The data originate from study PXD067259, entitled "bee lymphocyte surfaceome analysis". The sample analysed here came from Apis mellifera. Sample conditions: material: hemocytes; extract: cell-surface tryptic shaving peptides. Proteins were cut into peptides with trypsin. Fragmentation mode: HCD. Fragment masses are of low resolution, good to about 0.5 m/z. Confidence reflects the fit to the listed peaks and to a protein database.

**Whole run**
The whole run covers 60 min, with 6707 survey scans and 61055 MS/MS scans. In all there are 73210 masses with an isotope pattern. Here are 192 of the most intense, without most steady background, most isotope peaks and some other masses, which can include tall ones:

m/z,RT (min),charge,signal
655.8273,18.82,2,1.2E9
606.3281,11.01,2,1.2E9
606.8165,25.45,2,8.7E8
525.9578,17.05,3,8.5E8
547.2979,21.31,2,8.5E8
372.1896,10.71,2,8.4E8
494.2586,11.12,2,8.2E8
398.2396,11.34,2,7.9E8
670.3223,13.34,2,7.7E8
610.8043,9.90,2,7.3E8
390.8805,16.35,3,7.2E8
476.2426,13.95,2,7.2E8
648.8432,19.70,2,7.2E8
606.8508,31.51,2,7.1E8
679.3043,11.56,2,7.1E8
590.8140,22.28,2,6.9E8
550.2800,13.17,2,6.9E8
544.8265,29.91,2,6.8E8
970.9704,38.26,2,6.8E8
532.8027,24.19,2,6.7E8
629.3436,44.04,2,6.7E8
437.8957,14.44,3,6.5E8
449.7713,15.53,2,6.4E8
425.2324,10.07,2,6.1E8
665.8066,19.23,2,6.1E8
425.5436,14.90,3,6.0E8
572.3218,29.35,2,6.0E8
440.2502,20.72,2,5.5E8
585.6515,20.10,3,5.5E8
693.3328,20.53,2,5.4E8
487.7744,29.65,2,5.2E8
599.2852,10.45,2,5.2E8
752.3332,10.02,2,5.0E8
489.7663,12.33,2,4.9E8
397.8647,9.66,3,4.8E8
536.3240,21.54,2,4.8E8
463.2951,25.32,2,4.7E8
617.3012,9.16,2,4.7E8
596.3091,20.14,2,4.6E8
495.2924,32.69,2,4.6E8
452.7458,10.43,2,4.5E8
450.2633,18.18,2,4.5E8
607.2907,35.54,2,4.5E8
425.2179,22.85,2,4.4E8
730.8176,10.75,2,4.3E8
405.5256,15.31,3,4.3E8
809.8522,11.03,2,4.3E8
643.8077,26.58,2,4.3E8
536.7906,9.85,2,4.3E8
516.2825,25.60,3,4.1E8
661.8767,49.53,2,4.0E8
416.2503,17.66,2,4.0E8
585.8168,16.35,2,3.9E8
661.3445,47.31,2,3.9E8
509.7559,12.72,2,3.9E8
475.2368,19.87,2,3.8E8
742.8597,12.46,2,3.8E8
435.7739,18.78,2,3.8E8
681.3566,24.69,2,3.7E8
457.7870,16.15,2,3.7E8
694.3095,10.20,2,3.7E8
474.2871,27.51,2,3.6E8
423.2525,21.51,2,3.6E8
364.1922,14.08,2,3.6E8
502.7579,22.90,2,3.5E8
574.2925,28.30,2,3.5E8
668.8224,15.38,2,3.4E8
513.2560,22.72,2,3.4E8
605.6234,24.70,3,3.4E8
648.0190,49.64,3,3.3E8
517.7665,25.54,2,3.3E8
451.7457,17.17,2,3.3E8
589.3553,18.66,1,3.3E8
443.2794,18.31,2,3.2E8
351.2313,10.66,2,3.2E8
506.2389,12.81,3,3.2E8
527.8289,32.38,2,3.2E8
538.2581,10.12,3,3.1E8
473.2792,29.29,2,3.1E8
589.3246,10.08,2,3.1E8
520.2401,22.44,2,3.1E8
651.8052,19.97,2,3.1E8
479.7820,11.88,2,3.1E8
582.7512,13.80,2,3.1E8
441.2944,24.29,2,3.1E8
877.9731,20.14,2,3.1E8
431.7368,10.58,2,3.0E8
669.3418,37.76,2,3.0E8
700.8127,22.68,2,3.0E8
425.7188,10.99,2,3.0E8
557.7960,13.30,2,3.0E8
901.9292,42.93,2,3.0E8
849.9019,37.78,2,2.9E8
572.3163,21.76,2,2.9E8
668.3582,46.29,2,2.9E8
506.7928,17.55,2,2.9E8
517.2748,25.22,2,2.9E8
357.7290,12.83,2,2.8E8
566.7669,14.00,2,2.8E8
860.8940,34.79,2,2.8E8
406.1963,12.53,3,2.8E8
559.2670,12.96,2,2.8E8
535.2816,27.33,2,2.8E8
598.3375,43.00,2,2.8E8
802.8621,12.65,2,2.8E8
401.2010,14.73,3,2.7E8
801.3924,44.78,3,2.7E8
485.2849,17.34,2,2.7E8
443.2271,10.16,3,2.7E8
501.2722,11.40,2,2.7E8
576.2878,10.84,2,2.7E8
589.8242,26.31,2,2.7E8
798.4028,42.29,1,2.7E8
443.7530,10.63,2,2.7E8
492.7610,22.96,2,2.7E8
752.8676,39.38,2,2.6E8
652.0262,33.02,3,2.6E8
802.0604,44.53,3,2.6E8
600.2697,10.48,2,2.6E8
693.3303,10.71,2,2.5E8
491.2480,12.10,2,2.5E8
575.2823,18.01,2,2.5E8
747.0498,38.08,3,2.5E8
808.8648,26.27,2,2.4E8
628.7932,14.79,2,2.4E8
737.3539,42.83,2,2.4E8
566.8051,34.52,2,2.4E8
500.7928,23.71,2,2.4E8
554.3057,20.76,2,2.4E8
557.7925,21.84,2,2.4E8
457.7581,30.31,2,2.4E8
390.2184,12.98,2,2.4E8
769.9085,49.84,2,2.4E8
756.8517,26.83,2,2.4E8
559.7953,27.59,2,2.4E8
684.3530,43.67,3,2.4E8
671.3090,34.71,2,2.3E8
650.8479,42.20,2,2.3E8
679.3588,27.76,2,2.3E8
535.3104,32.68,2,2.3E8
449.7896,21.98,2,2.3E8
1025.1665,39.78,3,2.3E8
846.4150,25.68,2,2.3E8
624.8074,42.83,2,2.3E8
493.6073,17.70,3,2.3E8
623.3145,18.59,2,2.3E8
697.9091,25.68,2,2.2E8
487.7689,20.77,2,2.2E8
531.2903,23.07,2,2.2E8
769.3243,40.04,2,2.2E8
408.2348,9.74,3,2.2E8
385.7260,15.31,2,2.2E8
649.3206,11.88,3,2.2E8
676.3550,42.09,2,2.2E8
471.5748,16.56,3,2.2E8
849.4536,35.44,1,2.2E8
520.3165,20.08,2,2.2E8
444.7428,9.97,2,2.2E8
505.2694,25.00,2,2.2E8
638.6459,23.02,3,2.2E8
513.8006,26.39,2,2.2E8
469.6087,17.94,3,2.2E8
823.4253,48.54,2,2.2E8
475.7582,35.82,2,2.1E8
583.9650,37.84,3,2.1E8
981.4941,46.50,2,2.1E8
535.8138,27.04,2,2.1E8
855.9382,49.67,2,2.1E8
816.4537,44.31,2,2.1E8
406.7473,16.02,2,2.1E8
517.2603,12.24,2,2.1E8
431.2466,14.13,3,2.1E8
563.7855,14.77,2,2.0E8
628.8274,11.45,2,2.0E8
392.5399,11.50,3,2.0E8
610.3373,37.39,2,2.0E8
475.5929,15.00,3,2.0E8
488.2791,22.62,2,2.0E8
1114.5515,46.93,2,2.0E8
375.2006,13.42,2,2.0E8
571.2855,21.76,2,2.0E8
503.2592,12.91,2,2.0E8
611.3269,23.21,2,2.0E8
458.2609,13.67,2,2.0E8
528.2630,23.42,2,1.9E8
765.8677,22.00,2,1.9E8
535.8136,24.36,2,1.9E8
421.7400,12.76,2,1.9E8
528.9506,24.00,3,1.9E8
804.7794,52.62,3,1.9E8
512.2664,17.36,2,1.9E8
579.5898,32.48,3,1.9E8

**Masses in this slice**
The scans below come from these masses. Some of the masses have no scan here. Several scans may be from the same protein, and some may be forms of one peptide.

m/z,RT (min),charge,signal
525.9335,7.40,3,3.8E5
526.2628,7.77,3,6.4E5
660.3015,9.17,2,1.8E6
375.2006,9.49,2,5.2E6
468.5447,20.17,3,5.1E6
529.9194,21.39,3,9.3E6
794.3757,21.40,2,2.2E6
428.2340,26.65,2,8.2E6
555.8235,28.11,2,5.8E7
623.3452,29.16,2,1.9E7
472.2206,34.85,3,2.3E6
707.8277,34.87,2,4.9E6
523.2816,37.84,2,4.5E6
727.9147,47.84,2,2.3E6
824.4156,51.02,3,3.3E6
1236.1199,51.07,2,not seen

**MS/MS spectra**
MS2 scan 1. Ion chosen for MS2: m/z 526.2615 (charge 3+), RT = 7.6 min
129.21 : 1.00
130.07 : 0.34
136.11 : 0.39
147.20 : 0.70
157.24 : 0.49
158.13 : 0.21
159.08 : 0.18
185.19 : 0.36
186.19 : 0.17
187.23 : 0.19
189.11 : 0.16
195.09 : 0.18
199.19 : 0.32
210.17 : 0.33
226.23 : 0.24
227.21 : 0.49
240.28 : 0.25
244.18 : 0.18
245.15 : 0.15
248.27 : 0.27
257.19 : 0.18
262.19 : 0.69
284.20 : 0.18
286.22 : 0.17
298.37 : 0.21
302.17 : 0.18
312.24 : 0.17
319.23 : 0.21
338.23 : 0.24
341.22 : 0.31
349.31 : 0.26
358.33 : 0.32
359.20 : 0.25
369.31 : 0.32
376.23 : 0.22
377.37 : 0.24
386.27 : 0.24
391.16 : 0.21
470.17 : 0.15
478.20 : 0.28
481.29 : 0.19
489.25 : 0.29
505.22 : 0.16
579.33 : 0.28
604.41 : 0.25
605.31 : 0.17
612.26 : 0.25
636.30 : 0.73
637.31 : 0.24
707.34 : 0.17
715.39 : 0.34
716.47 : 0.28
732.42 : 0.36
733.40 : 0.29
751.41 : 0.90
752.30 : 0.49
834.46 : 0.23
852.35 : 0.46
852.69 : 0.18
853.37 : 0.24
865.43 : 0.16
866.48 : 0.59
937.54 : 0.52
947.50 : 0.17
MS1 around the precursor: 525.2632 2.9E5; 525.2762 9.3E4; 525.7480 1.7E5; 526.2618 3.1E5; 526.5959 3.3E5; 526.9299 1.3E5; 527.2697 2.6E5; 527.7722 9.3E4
What it could be:
  KKEPELTN(+0.98)GTSEDK - 0.98
Source protein: Synaptic vesicle membrane protein VAT-1 homolog-like isoform X1 (409207, A0A7M7H0J4)
Peak labels: 129.21 is b_2²⁺ or y_1-H2O; 147.20 is y_1; 244.18 is y_2-H2O; 257.19 is b_2; 262.19 is y_2; 358.33 is a_3; 376.23 is y_7²⁺; 386.27 is b_3; 391.16 is y_3; 478.20 is y_4; 579.33 is y_5; 636.30 is y_6; 637.31 is y_6 iso1; 751.41 is y_7; 752.30 is y_7 iso1; 852.35 is y_8; 947.50 is y_9-H2O

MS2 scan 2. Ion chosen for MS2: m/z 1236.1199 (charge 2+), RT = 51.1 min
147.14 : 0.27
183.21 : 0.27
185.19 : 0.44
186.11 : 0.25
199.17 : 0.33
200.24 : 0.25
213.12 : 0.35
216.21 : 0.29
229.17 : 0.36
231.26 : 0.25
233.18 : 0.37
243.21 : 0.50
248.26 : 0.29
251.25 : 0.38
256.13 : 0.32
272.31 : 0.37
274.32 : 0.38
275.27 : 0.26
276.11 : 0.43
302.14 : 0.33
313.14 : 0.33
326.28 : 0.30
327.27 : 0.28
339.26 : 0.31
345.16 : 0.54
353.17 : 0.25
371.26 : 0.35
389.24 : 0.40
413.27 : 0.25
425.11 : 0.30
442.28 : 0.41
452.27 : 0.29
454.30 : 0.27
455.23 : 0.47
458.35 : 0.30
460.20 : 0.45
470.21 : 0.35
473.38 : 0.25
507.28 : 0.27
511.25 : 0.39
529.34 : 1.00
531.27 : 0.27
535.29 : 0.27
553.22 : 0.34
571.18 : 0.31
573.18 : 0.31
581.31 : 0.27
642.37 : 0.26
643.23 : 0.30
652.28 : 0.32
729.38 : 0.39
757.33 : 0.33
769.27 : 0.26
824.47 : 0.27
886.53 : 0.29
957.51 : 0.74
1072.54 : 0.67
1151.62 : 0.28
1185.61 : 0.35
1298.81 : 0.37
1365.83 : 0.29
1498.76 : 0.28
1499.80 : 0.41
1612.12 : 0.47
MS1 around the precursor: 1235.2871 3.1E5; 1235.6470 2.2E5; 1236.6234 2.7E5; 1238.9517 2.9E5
What it could be:
  SGMLAAESIIEALIDAENNPSPTK - 0.99
Source protein: Electron transfer flavoprotein-ubiquinone oxidoreductase (552343, A0A7M7R8Q0)
Peak labels: 147.14 is y_1; 231.26 is y_2-NH3; 248.26 is y_2; 276.11 is b_3; 345.16 is y_3; 371.26 is b_4-H2O; 389.24 is b_4; 442.28 is b_5-H2O; 460.20 is b_5; 529.34 is y_5; 531.27 is b_6; 642.37 is b_7-H2O; 643.23 is y_6 or b_7-NH3; 729.38 is b_8-H2O; 757.33 is y_7; 886.53 is y_8; 957.51 is y_9; 1072.54 is y_10; 1185.61 is y_11; 1298.81 is y_12; 1498.76 is y_14

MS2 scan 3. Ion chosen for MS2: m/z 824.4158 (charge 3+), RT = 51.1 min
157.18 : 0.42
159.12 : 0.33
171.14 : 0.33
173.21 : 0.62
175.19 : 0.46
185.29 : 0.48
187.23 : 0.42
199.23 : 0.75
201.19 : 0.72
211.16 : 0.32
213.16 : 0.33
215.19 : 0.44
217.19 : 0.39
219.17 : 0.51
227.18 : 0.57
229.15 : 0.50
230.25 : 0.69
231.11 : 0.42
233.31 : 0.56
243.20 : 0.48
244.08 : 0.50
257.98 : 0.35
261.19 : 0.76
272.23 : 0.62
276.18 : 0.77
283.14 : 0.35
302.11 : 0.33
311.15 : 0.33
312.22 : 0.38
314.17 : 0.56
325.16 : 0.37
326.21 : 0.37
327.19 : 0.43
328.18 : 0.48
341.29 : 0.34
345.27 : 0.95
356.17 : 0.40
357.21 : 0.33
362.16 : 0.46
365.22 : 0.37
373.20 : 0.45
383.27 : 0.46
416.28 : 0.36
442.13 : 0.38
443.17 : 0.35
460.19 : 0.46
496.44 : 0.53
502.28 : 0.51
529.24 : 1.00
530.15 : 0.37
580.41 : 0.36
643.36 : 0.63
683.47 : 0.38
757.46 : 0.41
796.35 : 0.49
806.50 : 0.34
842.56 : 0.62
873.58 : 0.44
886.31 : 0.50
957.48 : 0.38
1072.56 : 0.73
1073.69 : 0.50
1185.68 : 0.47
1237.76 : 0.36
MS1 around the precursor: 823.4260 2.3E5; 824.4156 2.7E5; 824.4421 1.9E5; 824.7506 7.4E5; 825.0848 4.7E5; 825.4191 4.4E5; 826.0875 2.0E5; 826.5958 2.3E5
Same neutral mass as scan 2, in a different charge state and at about the same time. The peaks in common include that scan's b_3, b_5, y_3, y_5, y_7, y_9, y_10 and y_11.
What it could be:
  SGMLAAESIIEALIDAENNPSPTK - 0.90
Source protein: Electron transfer flavoprotein-ubiquinone oxidoreductase (552343, A0A7M7R8Q0)
Peak labels: 276.18 is b_3; 345.27 is y_3; 460.19 is b_5; 529.24 is y_5; 530.15 is y_5 iso1; 643.36 is y_6; 757.46 is y_7; 806.50 is y_15²⁺; 957.48 is y_9; 1072.56 is y_10; 1073.69 is y_10 iso1; 1185.68 is y_11

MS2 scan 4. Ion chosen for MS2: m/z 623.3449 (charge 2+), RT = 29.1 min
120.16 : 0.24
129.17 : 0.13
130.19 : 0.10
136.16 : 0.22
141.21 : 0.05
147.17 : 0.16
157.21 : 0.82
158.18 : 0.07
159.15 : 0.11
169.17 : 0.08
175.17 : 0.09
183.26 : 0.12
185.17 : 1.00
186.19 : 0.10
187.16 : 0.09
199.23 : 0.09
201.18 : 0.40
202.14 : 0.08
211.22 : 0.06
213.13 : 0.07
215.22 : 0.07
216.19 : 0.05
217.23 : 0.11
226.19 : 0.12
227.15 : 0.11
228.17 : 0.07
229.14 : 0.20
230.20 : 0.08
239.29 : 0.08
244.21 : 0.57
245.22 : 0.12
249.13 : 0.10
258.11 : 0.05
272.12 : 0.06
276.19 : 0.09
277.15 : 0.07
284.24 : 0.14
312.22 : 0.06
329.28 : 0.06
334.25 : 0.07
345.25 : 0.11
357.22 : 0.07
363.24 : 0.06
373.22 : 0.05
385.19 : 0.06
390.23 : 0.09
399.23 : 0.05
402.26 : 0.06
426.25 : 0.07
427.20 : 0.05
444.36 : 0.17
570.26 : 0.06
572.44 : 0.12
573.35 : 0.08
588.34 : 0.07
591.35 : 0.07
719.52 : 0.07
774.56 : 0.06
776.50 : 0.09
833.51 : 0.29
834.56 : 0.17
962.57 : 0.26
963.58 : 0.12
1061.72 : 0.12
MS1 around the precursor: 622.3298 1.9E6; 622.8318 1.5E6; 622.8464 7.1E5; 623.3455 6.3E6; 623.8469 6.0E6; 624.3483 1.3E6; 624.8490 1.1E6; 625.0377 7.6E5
What it could be:
  ALVEGGFQSLPK - 0.99
Source protein: Electron transfer flavoprotein-ubiquinone oxidoreductase (552343, A0A7M7R8Q0)
Peak labels: 120.16 is imm F; 129.17 is y_1-H2O; 147.17 is y_1; 157.21 is a_2; 185.17 is b_2; 226.19 is y_2-H2O; 244.21 is y_2; 284.24 is b_3; 357.22 is y_3; 426.25 is y_4-H2O; 444.36 is y_4; 572.44 is y_5; 719.52 is y_6; 774.56 is a_8; 776.50 is y_7; 833.51 is y_8; 834.56 is y_8 iso1; 962.57 is y_9; 963.58 is y_9 iso1; 1061.72 is y_10

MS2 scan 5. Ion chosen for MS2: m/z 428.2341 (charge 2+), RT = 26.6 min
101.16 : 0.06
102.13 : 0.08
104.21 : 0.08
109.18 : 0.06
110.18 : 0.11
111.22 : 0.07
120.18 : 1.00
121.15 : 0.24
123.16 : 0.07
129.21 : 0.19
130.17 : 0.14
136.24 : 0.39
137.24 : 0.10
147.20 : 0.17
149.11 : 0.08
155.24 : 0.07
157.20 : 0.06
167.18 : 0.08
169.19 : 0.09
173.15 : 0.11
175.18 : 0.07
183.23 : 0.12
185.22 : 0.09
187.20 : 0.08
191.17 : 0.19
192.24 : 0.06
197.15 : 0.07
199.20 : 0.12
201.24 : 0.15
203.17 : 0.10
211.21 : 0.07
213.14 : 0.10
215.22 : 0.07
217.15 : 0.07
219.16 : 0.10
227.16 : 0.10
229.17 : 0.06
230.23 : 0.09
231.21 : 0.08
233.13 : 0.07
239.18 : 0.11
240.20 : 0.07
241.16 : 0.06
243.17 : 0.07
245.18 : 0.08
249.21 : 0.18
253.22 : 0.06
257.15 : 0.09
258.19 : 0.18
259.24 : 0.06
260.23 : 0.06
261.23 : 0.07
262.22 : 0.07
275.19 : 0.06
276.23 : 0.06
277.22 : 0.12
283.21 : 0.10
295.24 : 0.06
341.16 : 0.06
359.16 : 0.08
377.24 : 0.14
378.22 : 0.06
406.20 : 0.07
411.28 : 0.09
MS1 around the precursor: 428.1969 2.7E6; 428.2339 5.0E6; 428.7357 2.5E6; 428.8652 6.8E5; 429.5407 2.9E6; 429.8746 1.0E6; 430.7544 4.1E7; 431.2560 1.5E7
What it could be:
  FAFLTEK - 0.95
Source protein: Electron transfer flavoprotein-ubiquinone oxidoreductase (552343, A0A7M7R8Q0)
Peak labels: 147.20 is y_1; 191.17 is a_2; 201.24 is b_2-H2O; 219.16 is b_2; 377.24 is y_3

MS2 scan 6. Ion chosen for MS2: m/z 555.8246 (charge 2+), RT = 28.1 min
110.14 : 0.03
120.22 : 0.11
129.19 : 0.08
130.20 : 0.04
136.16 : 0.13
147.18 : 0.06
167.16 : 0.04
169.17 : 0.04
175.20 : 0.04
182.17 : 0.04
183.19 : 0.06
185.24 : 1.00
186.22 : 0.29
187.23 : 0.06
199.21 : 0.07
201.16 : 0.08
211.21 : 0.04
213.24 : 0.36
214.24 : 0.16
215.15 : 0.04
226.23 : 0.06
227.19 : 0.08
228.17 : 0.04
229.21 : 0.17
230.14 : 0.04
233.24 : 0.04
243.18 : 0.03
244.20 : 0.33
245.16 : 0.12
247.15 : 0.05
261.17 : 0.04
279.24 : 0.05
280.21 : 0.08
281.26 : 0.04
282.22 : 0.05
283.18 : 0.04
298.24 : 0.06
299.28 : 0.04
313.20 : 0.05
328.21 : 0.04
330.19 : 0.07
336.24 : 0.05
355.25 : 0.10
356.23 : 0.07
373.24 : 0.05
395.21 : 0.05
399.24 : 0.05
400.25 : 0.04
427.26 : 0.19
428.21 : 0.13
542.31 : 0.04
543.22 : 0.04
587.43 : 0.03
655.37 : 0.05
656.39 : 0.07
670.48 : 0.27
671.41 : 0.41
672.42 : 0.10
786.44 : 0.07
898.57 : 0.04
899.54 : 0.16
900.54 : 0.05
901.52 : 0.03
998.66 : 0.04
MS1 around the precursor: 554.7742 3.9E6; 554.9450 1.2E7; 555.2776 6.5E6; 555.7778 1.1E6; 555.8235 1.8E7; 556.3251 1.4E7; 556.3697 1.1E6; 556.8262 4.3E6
What it could be:
  IVLDPSLEPK - 0.99
Source protein: Synaptic vesicle membrane protein VAT-1 homolog-like isoform X1 (409207, A0A7M7H0J4)
Peak labels: 129.19 is y_1-H2O; 147.18 is y_1; 185.24 is a_2; 213.24 is b_2; 226.23 is y_2-H2O; 227.19 is y_2-NH3; 244.20 is y_2; 298.24 is a_3; 355.25 is y_3-H2O; 373.24 is y_3; 670.48 is y_6; 898.57 is y_8

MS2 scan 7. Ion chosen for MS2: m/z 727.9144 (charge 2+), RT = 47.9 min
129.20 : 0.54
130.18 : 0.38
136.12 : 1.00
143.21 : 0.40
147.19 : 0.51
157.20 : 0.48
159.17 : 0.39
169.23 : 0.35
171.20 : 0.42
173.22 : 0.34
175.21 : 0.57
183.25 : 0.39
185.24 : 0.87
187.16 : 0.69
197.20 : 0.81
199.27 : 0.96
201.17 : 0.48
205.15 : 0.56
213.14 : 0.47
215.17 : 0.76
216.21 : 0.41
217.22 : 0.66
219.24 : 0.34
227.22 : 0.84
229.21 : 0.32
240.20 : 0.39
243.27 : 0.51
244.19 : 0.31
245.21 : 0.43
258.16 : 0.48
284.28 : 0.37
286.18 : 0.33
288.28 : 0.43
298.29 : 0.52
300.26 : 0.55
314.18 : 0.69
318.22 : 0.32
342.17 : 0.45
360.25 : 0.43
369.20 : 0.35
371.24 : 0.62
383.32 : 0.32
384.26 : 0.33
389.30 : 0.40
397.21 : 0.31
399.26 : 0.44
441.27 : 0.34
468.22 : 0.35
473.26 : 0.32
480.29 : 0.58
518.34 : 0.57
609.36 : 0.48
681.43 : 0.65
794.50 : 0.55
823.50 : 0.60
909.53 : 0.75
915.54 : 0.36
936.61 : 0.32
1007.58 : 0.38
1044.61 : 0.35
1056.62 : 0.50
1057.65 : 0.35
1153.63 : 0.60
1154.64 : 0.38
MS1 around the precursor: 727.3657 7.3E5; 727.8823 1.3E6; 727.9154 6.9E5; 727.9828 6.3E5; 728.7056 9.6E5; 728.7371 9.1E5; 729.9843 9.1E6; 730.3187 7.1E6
What it could be:
  LLALEQELQELR - 0.90
Source protein: Mitochondrial fission regulator 2 (724118, A0A7M7H0W4)
Peak labels: 157.20 is y_1-H2O; 175.21 is y_1; 199.27 is a_2; 227.22 is b_2; 288.28 is y_2; 298.29 is b_3; 915.54 is y_7; 1044.61 is y_8

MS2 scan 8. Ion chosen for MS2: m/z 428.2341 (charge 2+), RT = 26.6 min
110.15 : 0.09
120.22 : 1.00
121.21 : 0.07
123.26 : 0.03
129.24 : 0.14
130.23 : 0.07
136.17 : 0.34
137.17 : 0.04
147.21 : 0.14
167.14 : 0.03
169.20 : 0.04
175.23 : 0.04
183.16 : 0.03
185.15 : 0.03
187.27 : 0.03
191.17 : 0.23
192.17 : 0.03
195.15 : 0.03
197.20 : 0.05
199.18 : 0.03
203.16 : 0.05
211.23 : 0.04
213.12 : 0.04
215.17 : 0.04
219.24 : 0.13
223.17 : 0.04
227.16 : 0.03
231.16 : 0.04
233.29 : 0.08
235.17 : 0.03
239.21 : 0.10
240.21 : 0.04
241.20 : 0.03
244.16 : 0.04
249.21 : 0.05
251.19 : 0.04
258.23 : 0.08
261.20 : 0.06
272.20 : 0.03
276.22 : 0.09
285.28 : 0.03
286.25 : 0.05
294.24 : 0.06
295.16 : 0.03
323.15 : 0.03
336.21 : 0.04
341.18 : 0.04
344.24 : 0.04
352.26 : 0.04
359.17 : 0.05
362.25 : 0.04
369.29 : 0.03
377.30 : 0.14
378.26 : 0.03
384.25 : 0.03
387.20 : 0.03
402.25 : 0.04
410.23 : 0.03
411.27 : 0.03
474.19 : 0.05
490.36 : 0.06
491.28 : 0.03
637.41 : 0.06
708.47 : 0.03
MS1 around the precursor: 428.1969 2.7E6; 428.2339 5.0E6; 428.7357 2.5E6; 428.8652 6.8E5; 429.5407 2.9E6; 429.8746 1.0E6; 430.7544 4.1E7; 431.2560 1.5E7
The same precursor as scan 5 and at about the same time. The peaks in common include scan 5's b_2, y_1 and y_3.
What it could be:
  FAFLTEK - 0.99
Source protein: Electron transfer flavoprotein-ubiquinone oxidoreductase (552343, A0A7M7R8Q0)
Peak labels: 129.24 is y_1-H2O; 147.21 is y_1; 191.17 is a_2; 219.24 is b_2; 258.23 is y_2-H2O; 276.22 is y_2; 377.30 is y_3; 378.26 is y_3 iso1; 490.36 is y_4; 637.41 is y_5; 708.47 is y_6

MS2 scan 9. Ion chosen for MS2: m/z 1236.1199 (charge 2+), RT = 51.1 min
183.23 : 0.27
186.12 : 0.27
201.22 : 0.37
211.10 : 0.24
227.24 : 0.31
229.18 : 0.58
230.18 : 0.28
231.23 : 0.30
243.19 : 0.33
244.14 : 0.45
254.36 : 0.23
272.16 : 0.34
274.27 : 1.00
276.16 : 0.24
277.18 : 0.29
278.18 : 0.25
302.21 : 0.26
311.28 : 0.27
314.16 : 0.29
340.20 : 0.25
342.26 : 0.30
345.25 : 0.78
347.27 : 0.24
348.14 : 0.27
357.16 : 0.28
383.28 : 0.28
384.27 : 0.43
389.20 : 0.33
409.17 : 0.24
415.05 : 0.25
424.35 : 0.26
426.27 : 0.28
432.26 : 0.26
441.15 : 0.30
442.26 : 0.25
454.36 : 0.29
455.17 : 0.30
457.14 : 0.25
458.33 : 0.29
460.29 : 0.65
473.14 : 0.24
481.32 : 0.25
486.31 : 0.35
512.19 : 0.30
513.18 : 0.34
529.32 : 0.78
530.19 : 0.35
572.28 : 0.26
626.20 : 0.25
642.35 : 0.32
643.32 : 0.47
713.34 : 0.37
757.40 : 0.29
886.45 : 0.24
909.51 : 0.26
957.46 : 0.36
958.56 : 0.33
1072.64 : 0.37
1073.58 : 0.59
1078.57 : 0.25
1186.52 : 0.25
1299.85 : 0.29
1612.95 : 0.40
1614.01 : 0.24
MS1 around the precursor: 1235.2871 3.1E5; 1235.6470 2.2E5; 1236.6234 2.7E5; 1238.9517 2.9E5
The same precursor as scan 2 and at about the same time. Recurring here: that scan's b_4, b_5, y_3, y_5, y_7, y_8, y_9 and y_10.
What it could be:
  SGMLAAESIIEALIDAENNPSPTK - 0.90
Source protein: Electron transfer flavoprotein-ubiquinone oxidoreductase (552343, A0A7M7R8Q0)
Peak labels: 231.23 is y_2-NH3; 276.16 is b_3; 345.25 is y_3; 389.20 is b_4; 432.26 is y_4; 460.29 is b_5; 513.18 is b_6-H2O; 529.32 is y_5; 530.19 is y_5 iso1; 642.35 is b_7-H2O; 643.32 is y_6; 757.40 is y_7; 886.45 is y_8; 957.46 is y_9; 1072.64 is y_10

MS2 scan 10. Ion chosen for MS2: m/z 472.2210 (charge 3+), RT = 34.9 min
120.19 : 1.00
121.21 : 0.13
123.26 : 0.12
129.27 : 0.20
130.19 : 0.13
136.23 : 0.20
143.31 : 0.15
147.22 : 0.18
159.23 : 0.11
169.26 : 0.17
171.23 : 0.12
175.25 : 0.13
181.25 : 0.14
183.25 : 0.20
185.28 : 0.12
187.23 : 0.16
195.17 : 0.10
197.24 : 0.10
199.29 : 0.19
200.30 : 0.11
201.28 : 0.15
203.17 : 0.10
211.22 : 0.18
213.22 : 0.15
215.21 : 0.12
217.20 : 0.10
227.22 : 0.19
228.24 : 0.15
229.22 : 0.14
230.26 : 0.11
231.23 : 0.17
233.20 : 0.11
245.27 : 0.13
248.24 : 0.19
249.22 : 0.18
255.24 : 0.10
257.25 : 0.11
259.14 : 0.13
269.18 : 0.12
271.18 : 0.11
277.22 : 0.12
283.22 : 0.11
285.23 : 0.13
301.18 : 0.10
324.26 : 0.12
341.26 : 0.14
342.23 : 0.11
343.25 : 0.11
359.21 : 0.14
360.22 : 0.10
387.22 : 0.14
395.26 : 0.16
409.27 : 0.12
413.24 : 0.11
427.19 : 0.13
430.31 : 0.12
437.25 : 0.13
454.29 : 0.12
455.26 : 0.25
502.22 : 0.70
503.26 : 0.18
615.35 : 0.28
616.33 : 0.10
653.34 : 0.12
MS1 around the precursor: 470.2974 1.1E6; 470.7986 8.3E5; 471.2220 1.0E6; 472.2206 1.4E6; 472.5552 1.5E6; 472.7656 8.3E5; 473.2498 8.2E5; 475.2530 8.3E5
What it could be:
  DRDDLFEEFTK - 0.99
Source protein: Heterogeneous nuclear ribonucleoprotein R isoform X2 (LOC408775, A0A7M7L337)
Peak labels: 120.19 is imm F; 147.22 is y_1; 231.23 is y_2-NH3; 248.24 is y_2; 359.21 is a_3; 387.22 is b_3; 395.26 is y_3; 502.22 is b_4; 503.26 is b_4 iso1; 615.35 is b_5; 616.33 is b_5 iso1; 653.34 is y_5

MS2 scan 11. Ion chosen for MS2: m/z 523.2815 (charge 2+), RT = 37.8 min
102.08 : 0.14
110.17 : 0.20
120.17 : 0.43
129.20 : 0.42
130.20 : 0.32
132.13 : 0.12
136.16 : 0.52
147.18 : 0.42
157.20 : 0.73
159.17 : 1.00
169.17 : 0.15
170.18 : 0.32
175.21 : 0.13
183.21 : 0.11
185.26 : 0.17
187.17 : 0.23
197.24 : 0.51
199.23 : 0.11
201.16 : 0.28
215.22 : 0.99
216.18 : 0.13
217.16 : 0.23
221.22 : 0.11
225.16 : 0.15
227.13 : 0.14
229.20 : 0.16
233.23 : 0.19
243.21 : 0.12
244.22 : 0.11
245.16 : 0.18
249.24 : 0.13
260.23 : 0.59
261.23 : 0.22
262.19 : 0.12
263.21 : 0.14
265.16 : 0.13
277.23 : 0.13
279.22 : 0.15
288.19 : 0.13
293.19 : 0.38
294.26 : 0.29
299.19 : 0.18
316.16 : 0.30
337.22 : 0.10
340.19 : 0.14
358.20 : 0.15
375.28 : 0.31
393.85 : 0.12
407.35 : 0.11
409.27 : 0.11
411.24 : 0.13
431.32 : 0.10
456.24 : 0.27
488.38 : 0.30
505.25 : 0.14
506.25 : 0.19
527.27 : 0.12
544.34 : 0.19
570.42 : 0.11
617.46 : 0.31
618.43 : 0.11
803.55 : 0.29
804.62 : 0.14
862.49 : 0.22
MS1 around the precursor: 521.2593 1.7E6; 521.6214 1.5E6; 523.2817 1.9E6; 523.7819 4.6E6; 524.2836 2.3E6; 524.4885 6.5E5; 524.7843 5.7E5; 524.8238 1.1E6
What it could be:
  EIWEIDLK - 0.99
Source protein: Electron transfer flavoprotein-ubiquinone oxidoreductase (552343, A0A7M7R8Q0)
Peak labels: 102.08 is a_1; 129.20 is y_1-H2O; 147.18 is y_1; 159.17 is imm W; 215.22 is a_2; 225.16 is b_2-H2O; 243.21 is b_2; 260.23 is y_2; 375.28 is y_3; 411.24 is b_3-H2O; 488.38 is y_4; 617.46 is y_5; 618.43 is y_5 iso1; 803.55 is y_6; 804.62 is y_6 iso1

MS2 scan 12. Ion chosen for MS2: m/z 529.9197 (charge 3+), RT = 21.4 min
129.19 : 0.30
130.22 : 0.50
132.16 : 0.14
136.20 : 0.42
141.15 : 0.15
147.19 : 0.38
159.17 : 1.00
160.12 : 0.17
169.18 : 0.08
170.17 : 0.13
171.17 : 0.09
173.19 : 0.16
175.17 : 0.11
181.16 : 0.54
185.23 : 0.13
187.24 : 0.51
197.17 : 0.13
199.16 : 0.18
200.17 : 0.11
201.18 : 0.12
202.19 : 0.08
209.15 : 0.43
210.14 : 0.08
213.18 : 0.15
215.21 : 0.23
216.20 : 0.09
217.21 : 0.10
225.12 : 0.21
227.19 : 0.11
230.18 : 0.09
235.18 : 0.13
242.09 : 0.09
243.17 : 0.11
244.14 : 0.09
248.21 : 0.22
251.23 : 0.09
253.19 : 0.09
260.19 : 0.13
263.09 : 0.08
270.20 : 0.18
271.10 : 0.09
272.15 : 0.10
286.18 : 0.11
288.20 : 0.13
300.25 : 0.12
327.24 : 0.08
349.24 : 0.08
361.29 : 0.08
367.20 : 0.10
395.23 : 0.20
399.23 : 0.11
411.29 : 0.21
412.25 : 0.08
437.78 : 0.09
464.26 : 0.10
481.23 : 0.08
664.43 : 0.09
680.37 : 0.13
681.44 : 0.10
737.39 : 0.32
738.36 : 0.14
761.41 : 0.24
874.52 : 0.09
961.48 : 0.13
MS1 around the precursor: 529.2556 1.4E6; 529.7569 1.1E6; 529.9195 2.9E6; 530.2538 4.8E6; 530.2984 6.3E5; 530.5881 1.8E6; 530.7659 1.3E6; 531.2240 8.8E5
What it could be:
  EPWTLSHGGPDYTK - 0.99
Source protein: Electron transfer flavoprotein-ubiquinone oxidoreductase (552343, A0A7M7R8Q0)
Peak labels: 129.19 is y_1-H2O; 136.20 is imm Y; 147.19 is y_1; 159.17 is imm W; 199.16 is a_2; 209.15 is b_2-H2O; 227.19 is b_2; 230.18 is y_2-H2O; 248.21 is y_2; 395.23 is b_3-H2O; 411.29 is y_3; 412.25 is y_3 iso1; 437.78 is y_8²⁺; 481.23 is y_9²⁺; 680.37 is y_6; 737.39 is y_7; 738.36 is y_7 iso1; 874.52 is y_8; 961.48 is y_9

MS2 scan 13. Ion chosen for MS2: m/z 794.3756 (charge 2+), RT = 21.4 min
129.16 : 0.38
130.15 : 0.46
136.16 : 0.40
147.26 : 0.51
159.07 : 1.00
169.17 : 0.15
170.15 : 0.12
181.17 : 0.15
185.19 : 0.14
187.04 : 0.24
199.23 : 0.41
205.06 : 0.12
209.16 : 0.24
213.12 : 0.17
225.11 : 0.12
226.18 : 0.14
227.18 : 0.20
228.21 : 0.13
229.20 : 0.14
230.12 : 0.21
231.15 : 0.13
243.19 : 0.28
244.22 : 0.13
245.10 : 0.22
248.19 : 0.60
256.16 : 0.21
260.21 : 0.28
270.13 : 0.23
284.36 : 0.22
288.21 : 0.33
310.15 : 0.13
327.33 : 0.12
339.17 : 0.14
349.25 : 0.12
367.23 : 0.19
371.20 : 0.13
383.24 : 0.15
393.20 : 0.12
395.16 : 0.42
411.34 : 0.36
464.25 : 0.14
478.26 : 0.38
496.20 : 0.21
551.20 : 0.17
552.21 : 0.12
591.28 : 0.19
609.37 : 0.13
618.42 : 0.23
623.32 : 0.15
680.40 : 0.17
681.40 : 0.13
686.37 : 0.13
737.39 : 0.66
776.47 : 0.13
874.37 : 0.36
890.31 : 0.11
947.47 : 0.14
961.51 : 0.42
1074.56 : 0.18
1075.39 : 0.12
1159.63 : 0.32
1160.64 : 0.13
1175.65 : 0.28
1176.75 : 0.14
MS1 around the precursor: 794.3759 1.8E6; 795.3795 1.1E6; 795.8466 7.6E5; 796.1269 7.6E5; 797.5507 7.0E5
The same neutral mass as scan 12, in a different charge state and at about the same time. Recurring here: scan 12's b_2, y_1, y_2, y_3, y_6, y_7, y_8 and y_9.
What it could be:
  EPWTLSHGGPDYTK - 0.99
Source protein: Electron transfer flavoprotein-ubiquinone oxidoreductase (552343, A0A7M7R8Q0)
Peak labels: 129.16 is y_1-H2O; 130.15 is y_1-NH3; 136.16 is imm Y; 147.26 is y_1; 159.07 is imm W; 199.23 is a_2; 209.16 is b_2-H2O; 227.18 is b_2; 248.19 is y_2; 395.16 is b_3-H2O; 411.34 is y_3; 496.20 is b_4-H2O; 609.37 is b_5-H2O; 623.32 is y_5; 680.40 is y_6; 686.37 is a_6; 737.39 is y_7; 874.37 is y_8; 947.47 is b_9-H2O; 961.51 is y_9; 1074.56 is y_10; 1075.39 is y_10 iso1; 1159.63 is b_11-H2O; 1160.64 is b_11-H2O iso1; 1175.65 is y_11; 1176.75 is y_11 iso1

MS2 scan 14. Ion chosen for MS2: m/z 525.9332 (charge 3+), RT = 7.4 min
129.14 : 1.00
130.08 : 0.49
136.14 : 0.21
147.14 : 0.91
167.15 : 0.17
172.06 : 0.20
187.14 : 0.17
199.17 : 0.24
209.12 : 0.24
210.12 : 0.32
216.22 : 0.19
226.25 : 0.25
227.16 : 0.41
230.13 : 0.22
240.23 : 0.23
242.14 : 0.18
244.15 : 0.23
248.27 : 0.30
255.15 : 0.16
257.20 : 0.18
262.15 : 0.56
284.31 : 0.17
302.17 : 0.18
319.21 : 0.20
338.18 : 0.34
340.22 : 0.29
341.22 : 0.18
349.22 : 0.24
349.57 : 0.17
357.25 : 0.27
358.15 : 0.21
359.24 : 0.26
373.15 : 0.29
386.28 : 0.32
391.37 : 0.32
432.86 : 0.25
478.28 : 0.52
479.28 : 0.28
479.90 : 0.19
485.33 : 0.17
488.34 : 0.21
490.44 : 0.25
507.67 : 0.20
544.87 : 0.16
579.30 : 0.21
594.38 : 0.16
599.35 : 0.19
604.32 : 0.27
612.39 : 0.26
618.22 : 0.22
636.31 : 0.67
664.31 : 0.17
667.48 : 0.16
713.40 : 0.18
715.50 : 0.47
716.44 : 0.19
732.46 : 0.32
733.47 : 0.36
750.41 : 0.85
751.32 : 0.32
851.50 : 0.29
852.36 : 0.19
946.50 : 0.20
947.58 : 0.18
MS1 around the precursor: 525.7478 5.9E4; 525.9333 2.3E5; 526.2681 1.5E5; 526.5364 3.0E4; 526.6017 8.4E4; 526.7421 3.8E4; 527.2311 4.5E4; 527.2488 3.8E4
Compared with scan 1, this peptide measures about 0.98 Da lighter. Recurring here: scan 1's b_2, b_3, y_1, y_2, y_3, y_4, y_5 and y_6.
What it could be:
  KKEPELTNGTSEDK - 0.99
Source protein: Synaptic vesicle membrane protein VAT-1 homolog-like isoform X1 (409207, A0A7M7H0J4)
Peak labels: 129.14 is y_1-H2O or b_2²⁺; 147.14 is y_1; 240.23 is b_2-NH3; 244.15 is y_2-H2O; 257.20 is b_2; 262.15 is y_2; 386.28 is b_3; 391.37 is y_3; 478.28 is y_4; 490.44 is b_9-H2O²⁺; 579.30 is y_5; 594.38 is b_5-H2O; 612.39 is b_5; 636.31 is y_6; 715.50 is b_13²⁺; 750.41 is y_7; 751.32 is y_7 iso1; 851.50 is y_8; 852.36 is y_8 iso1

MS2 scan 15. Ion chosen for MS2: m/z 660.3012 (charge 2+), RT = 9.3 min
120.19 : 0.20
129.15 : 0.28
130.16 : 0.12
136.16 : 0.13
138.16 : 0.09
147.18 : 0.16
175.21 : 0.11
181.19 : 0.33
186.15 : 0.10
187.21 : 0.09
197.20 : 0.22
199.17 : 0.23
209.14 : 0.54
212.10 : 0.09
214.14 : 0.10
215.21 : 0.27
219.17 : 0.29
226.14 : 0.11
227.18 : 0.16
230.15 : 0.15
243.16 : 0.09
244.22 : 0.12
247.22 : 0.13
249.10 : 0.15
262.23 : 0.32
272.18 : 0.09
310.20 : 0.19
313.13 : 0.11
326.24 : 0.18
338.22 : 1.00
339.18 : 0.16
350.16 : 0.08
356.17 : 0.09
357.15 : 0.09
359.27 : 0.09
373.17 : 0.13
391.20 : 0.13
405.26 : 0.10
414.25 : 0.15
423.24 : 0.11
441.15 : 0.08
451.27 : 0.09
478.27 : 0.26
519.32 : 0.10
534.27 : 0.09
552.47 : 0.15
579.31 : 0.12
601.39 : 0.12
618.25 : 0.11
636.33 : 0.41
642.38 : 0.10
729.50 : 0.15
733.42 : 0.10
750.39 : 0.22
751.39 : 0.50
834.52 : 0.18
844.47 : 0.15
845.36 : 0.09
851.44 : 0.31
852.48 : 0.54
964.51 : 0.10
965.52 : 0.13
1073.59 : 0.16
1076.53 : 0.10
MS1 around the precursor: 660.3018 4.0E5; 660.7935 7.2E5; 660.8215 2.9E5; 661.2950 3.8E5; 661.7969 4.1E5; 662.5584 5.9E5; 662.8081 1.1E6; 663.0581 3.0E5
Against scan 14, this peptide measures about 256.19 Da lighter. Shared peaks include that scan's y_1, y_2, y_3, y_4, y_5, y_6, y_7 and y_8. Moved by the same mass: that scan's b_5 to 356.17 (b_3 here).
What it could be:
  EPELTNGTSEDK - 0.99
Source protein: Synaptic vesicle membrane protein VAT-1 homolog-like isoform X1 (409207, A0A7M7H0J4)
Peak labels: 129.15 is y_1-H2O; 147.18 is y_1; 199.17 is a_2; 209.14 is b_2-H2O; 227.18 is b_2; 244.22 is y_2-H2O; 262.23 is y_2; 338.22 is b_3-H2O; 356.17 is b_3; 391.20 is y_3; 451.27 is b_4-H2O; 478.27 is y_4; 579.31 is y_5; 636.33 is y_6; 750.39 is y_7; 851.44 is y_8; 964.51 is y_9; 1076.53 is y_10-NH3

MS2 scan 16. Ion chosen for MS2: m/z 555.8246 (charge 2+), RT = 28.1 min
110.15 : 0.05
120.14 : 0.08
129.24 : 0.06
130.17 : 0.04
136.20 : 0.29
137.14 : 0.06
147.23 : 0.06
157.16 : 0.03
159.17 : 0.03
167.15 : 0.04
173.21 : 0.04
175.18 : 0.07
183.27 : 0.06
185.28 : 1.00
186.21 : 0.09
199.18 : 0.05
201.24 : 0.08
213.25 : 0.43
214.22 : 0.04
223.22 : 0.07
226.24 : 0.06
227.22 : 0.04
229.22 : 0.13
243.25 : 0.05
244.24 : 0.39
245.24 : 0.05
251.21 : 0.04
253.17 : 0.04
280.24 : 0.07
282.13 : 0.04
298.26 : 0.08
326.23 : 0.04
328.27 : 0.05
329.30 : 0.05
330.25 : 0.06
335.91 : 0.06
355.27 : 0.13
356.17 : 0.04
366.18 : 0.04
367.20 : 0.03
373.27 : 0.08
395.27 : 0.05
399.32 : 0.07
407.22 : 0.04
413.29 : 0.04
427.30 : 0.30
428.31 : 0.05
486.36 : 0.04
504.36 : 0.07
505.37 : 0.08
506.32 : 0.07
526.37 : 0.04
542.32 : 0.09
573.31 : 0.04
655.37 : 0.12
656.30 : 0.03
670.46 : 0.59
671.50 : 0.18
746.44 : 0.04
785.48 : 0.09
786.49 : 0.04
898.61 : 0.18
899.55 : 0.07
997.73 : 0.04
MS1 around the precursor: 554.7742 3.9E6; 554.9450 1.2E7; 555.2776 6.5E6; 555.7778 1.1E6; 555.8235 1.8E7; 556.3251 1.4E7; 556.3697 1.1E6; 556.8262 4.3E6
The same precursor as scan 6 and at about the same time. The peaks in common include scan 6's b_2, y_1, y_2, y_3, y_6 and y_8.
What it could be:
  IVLDPSLEPK - 0.99
Source protein: Synaptic vesicle membrane protein VAT-1 homolog-like isoform X1 (409207, A0A7M7H0J4)
Peak labels: 129.24 is y_1-H2O; 147.23 is y_1; 185.28 is a_2; 213.25 is b_2; 226.24 is y_2-H2O; 244.24 is y_2; 298.26 is a_3; 326.23 is b_3; 355.27 is y_3-H2O; 373.27 is y_3; 413.29 is a_4; 486.36 is y_4; 573.31 is y_5; 670.46 is y_6; 671.50 is y_6 iso1; 785.48 is y_7; 786.49 is y_7 iso1; 898.61 is y_8; 899.55 is y_8 iso1; 997.73 is y_9

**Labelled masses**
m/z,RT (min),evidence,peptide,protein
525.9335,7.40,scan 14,KKEPELTNGTSEDK,Synaptic vesicle membrane protein VAT-1 homolog-like isoform X1 (A0A7M7H0J4)
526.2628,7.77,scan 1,KKEPELTN(+0.98)GTSEDK,Synaptic vesicle membrane protein VAT-1 homolog-like isoform X1 (A0A7M7H0J4)
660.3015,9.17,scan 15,EPELTNGTSEDK,Synaptic vesicle membrane protein VAT-1 homolog-like isoform X1 (A0A7M7H0J4)
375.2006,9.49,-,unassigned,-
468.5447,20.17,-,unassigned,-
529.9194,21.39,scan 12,EPWTLSHGGPDYTK,Electron transfer flavoprotein-ubiquinone oxidoreductase (A0A7M7R8Q0)
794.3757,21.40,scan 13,EPWTLSHGGPDYTK,Electron transfer flavoprotein-ubiquinone oxidoreductase (A0A7M7R8Q0)
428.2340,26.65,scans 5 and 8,FAFLTEK,Electron transfer flavoprotein-ubiquinone oxidoreductase (A0A7M7R8Q0)
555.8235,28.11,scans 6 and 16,IVLDPSLEPK,Synaptic vesicle membrane protein VAT-1 homolog-like isoform X1 (A0A7M7H0J4)
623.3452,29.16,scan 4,ALVEGGFQSLPK,Electron transfer flavoprotein-ubiquinone oxidoreductase (A0A7M7R8Q0)
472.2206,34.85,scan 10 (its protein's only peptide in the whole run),DRDDLFEEFTK,Heterogeneous nuclear ribonucleoprotein R isoform X2 (A0A7M7L337) (rests on one peptide)
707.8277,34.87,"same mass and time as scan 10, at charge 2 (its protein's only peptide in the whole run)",DRDDLFEEFTK,Heterogeneous nuclear ribonucleoprotein R isoform X2 (A0A7M7L337) (rests on one peptide)
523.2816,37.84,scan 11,EIWEIDLK,Electron transfer flavoprotein-ubiquinone oxidoreductase (A0A7M7R8Q0)
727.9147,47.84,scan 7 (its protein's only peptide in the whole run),LLALEQELQELR,Mitochondrial fission regulator 2 (A0A7M7H0W4) (rests on one peptide)
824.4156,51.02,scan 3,SGMLAAESIIEALIDAENNPSPTK,Electron transfer flavoprotein-ubiquinone oxidoreductase (A0A7M7R8Q0)
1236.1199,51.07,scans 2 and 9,SGMLAAESIIEALIDAENNPSPTK,Electron transfer flavoprotein-ubiquinone oxidoreductase (A0A7M7R8Q0)

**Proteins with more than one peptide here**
- Scans 1, 6, 14, 15 and 16: 3 peptides of Synaptic vesicle membrane protein VAT-1 homolog-like isoform X1 (409207, A0A7M7H0J4). These scans cover residues 401-410 and 447-460 of its 471 residues.
- Scans 2, 3, 4, 5, 8, 9, 11, 12 and 13: 5 peptides of Electron transfer flavoprotein-ubiquinone oxidoreductase (552343, A0A7M7R8Q0). These scans cover residues 136-142, 266-273, 354-365, 395-418 and 471-484 of its 606 residues.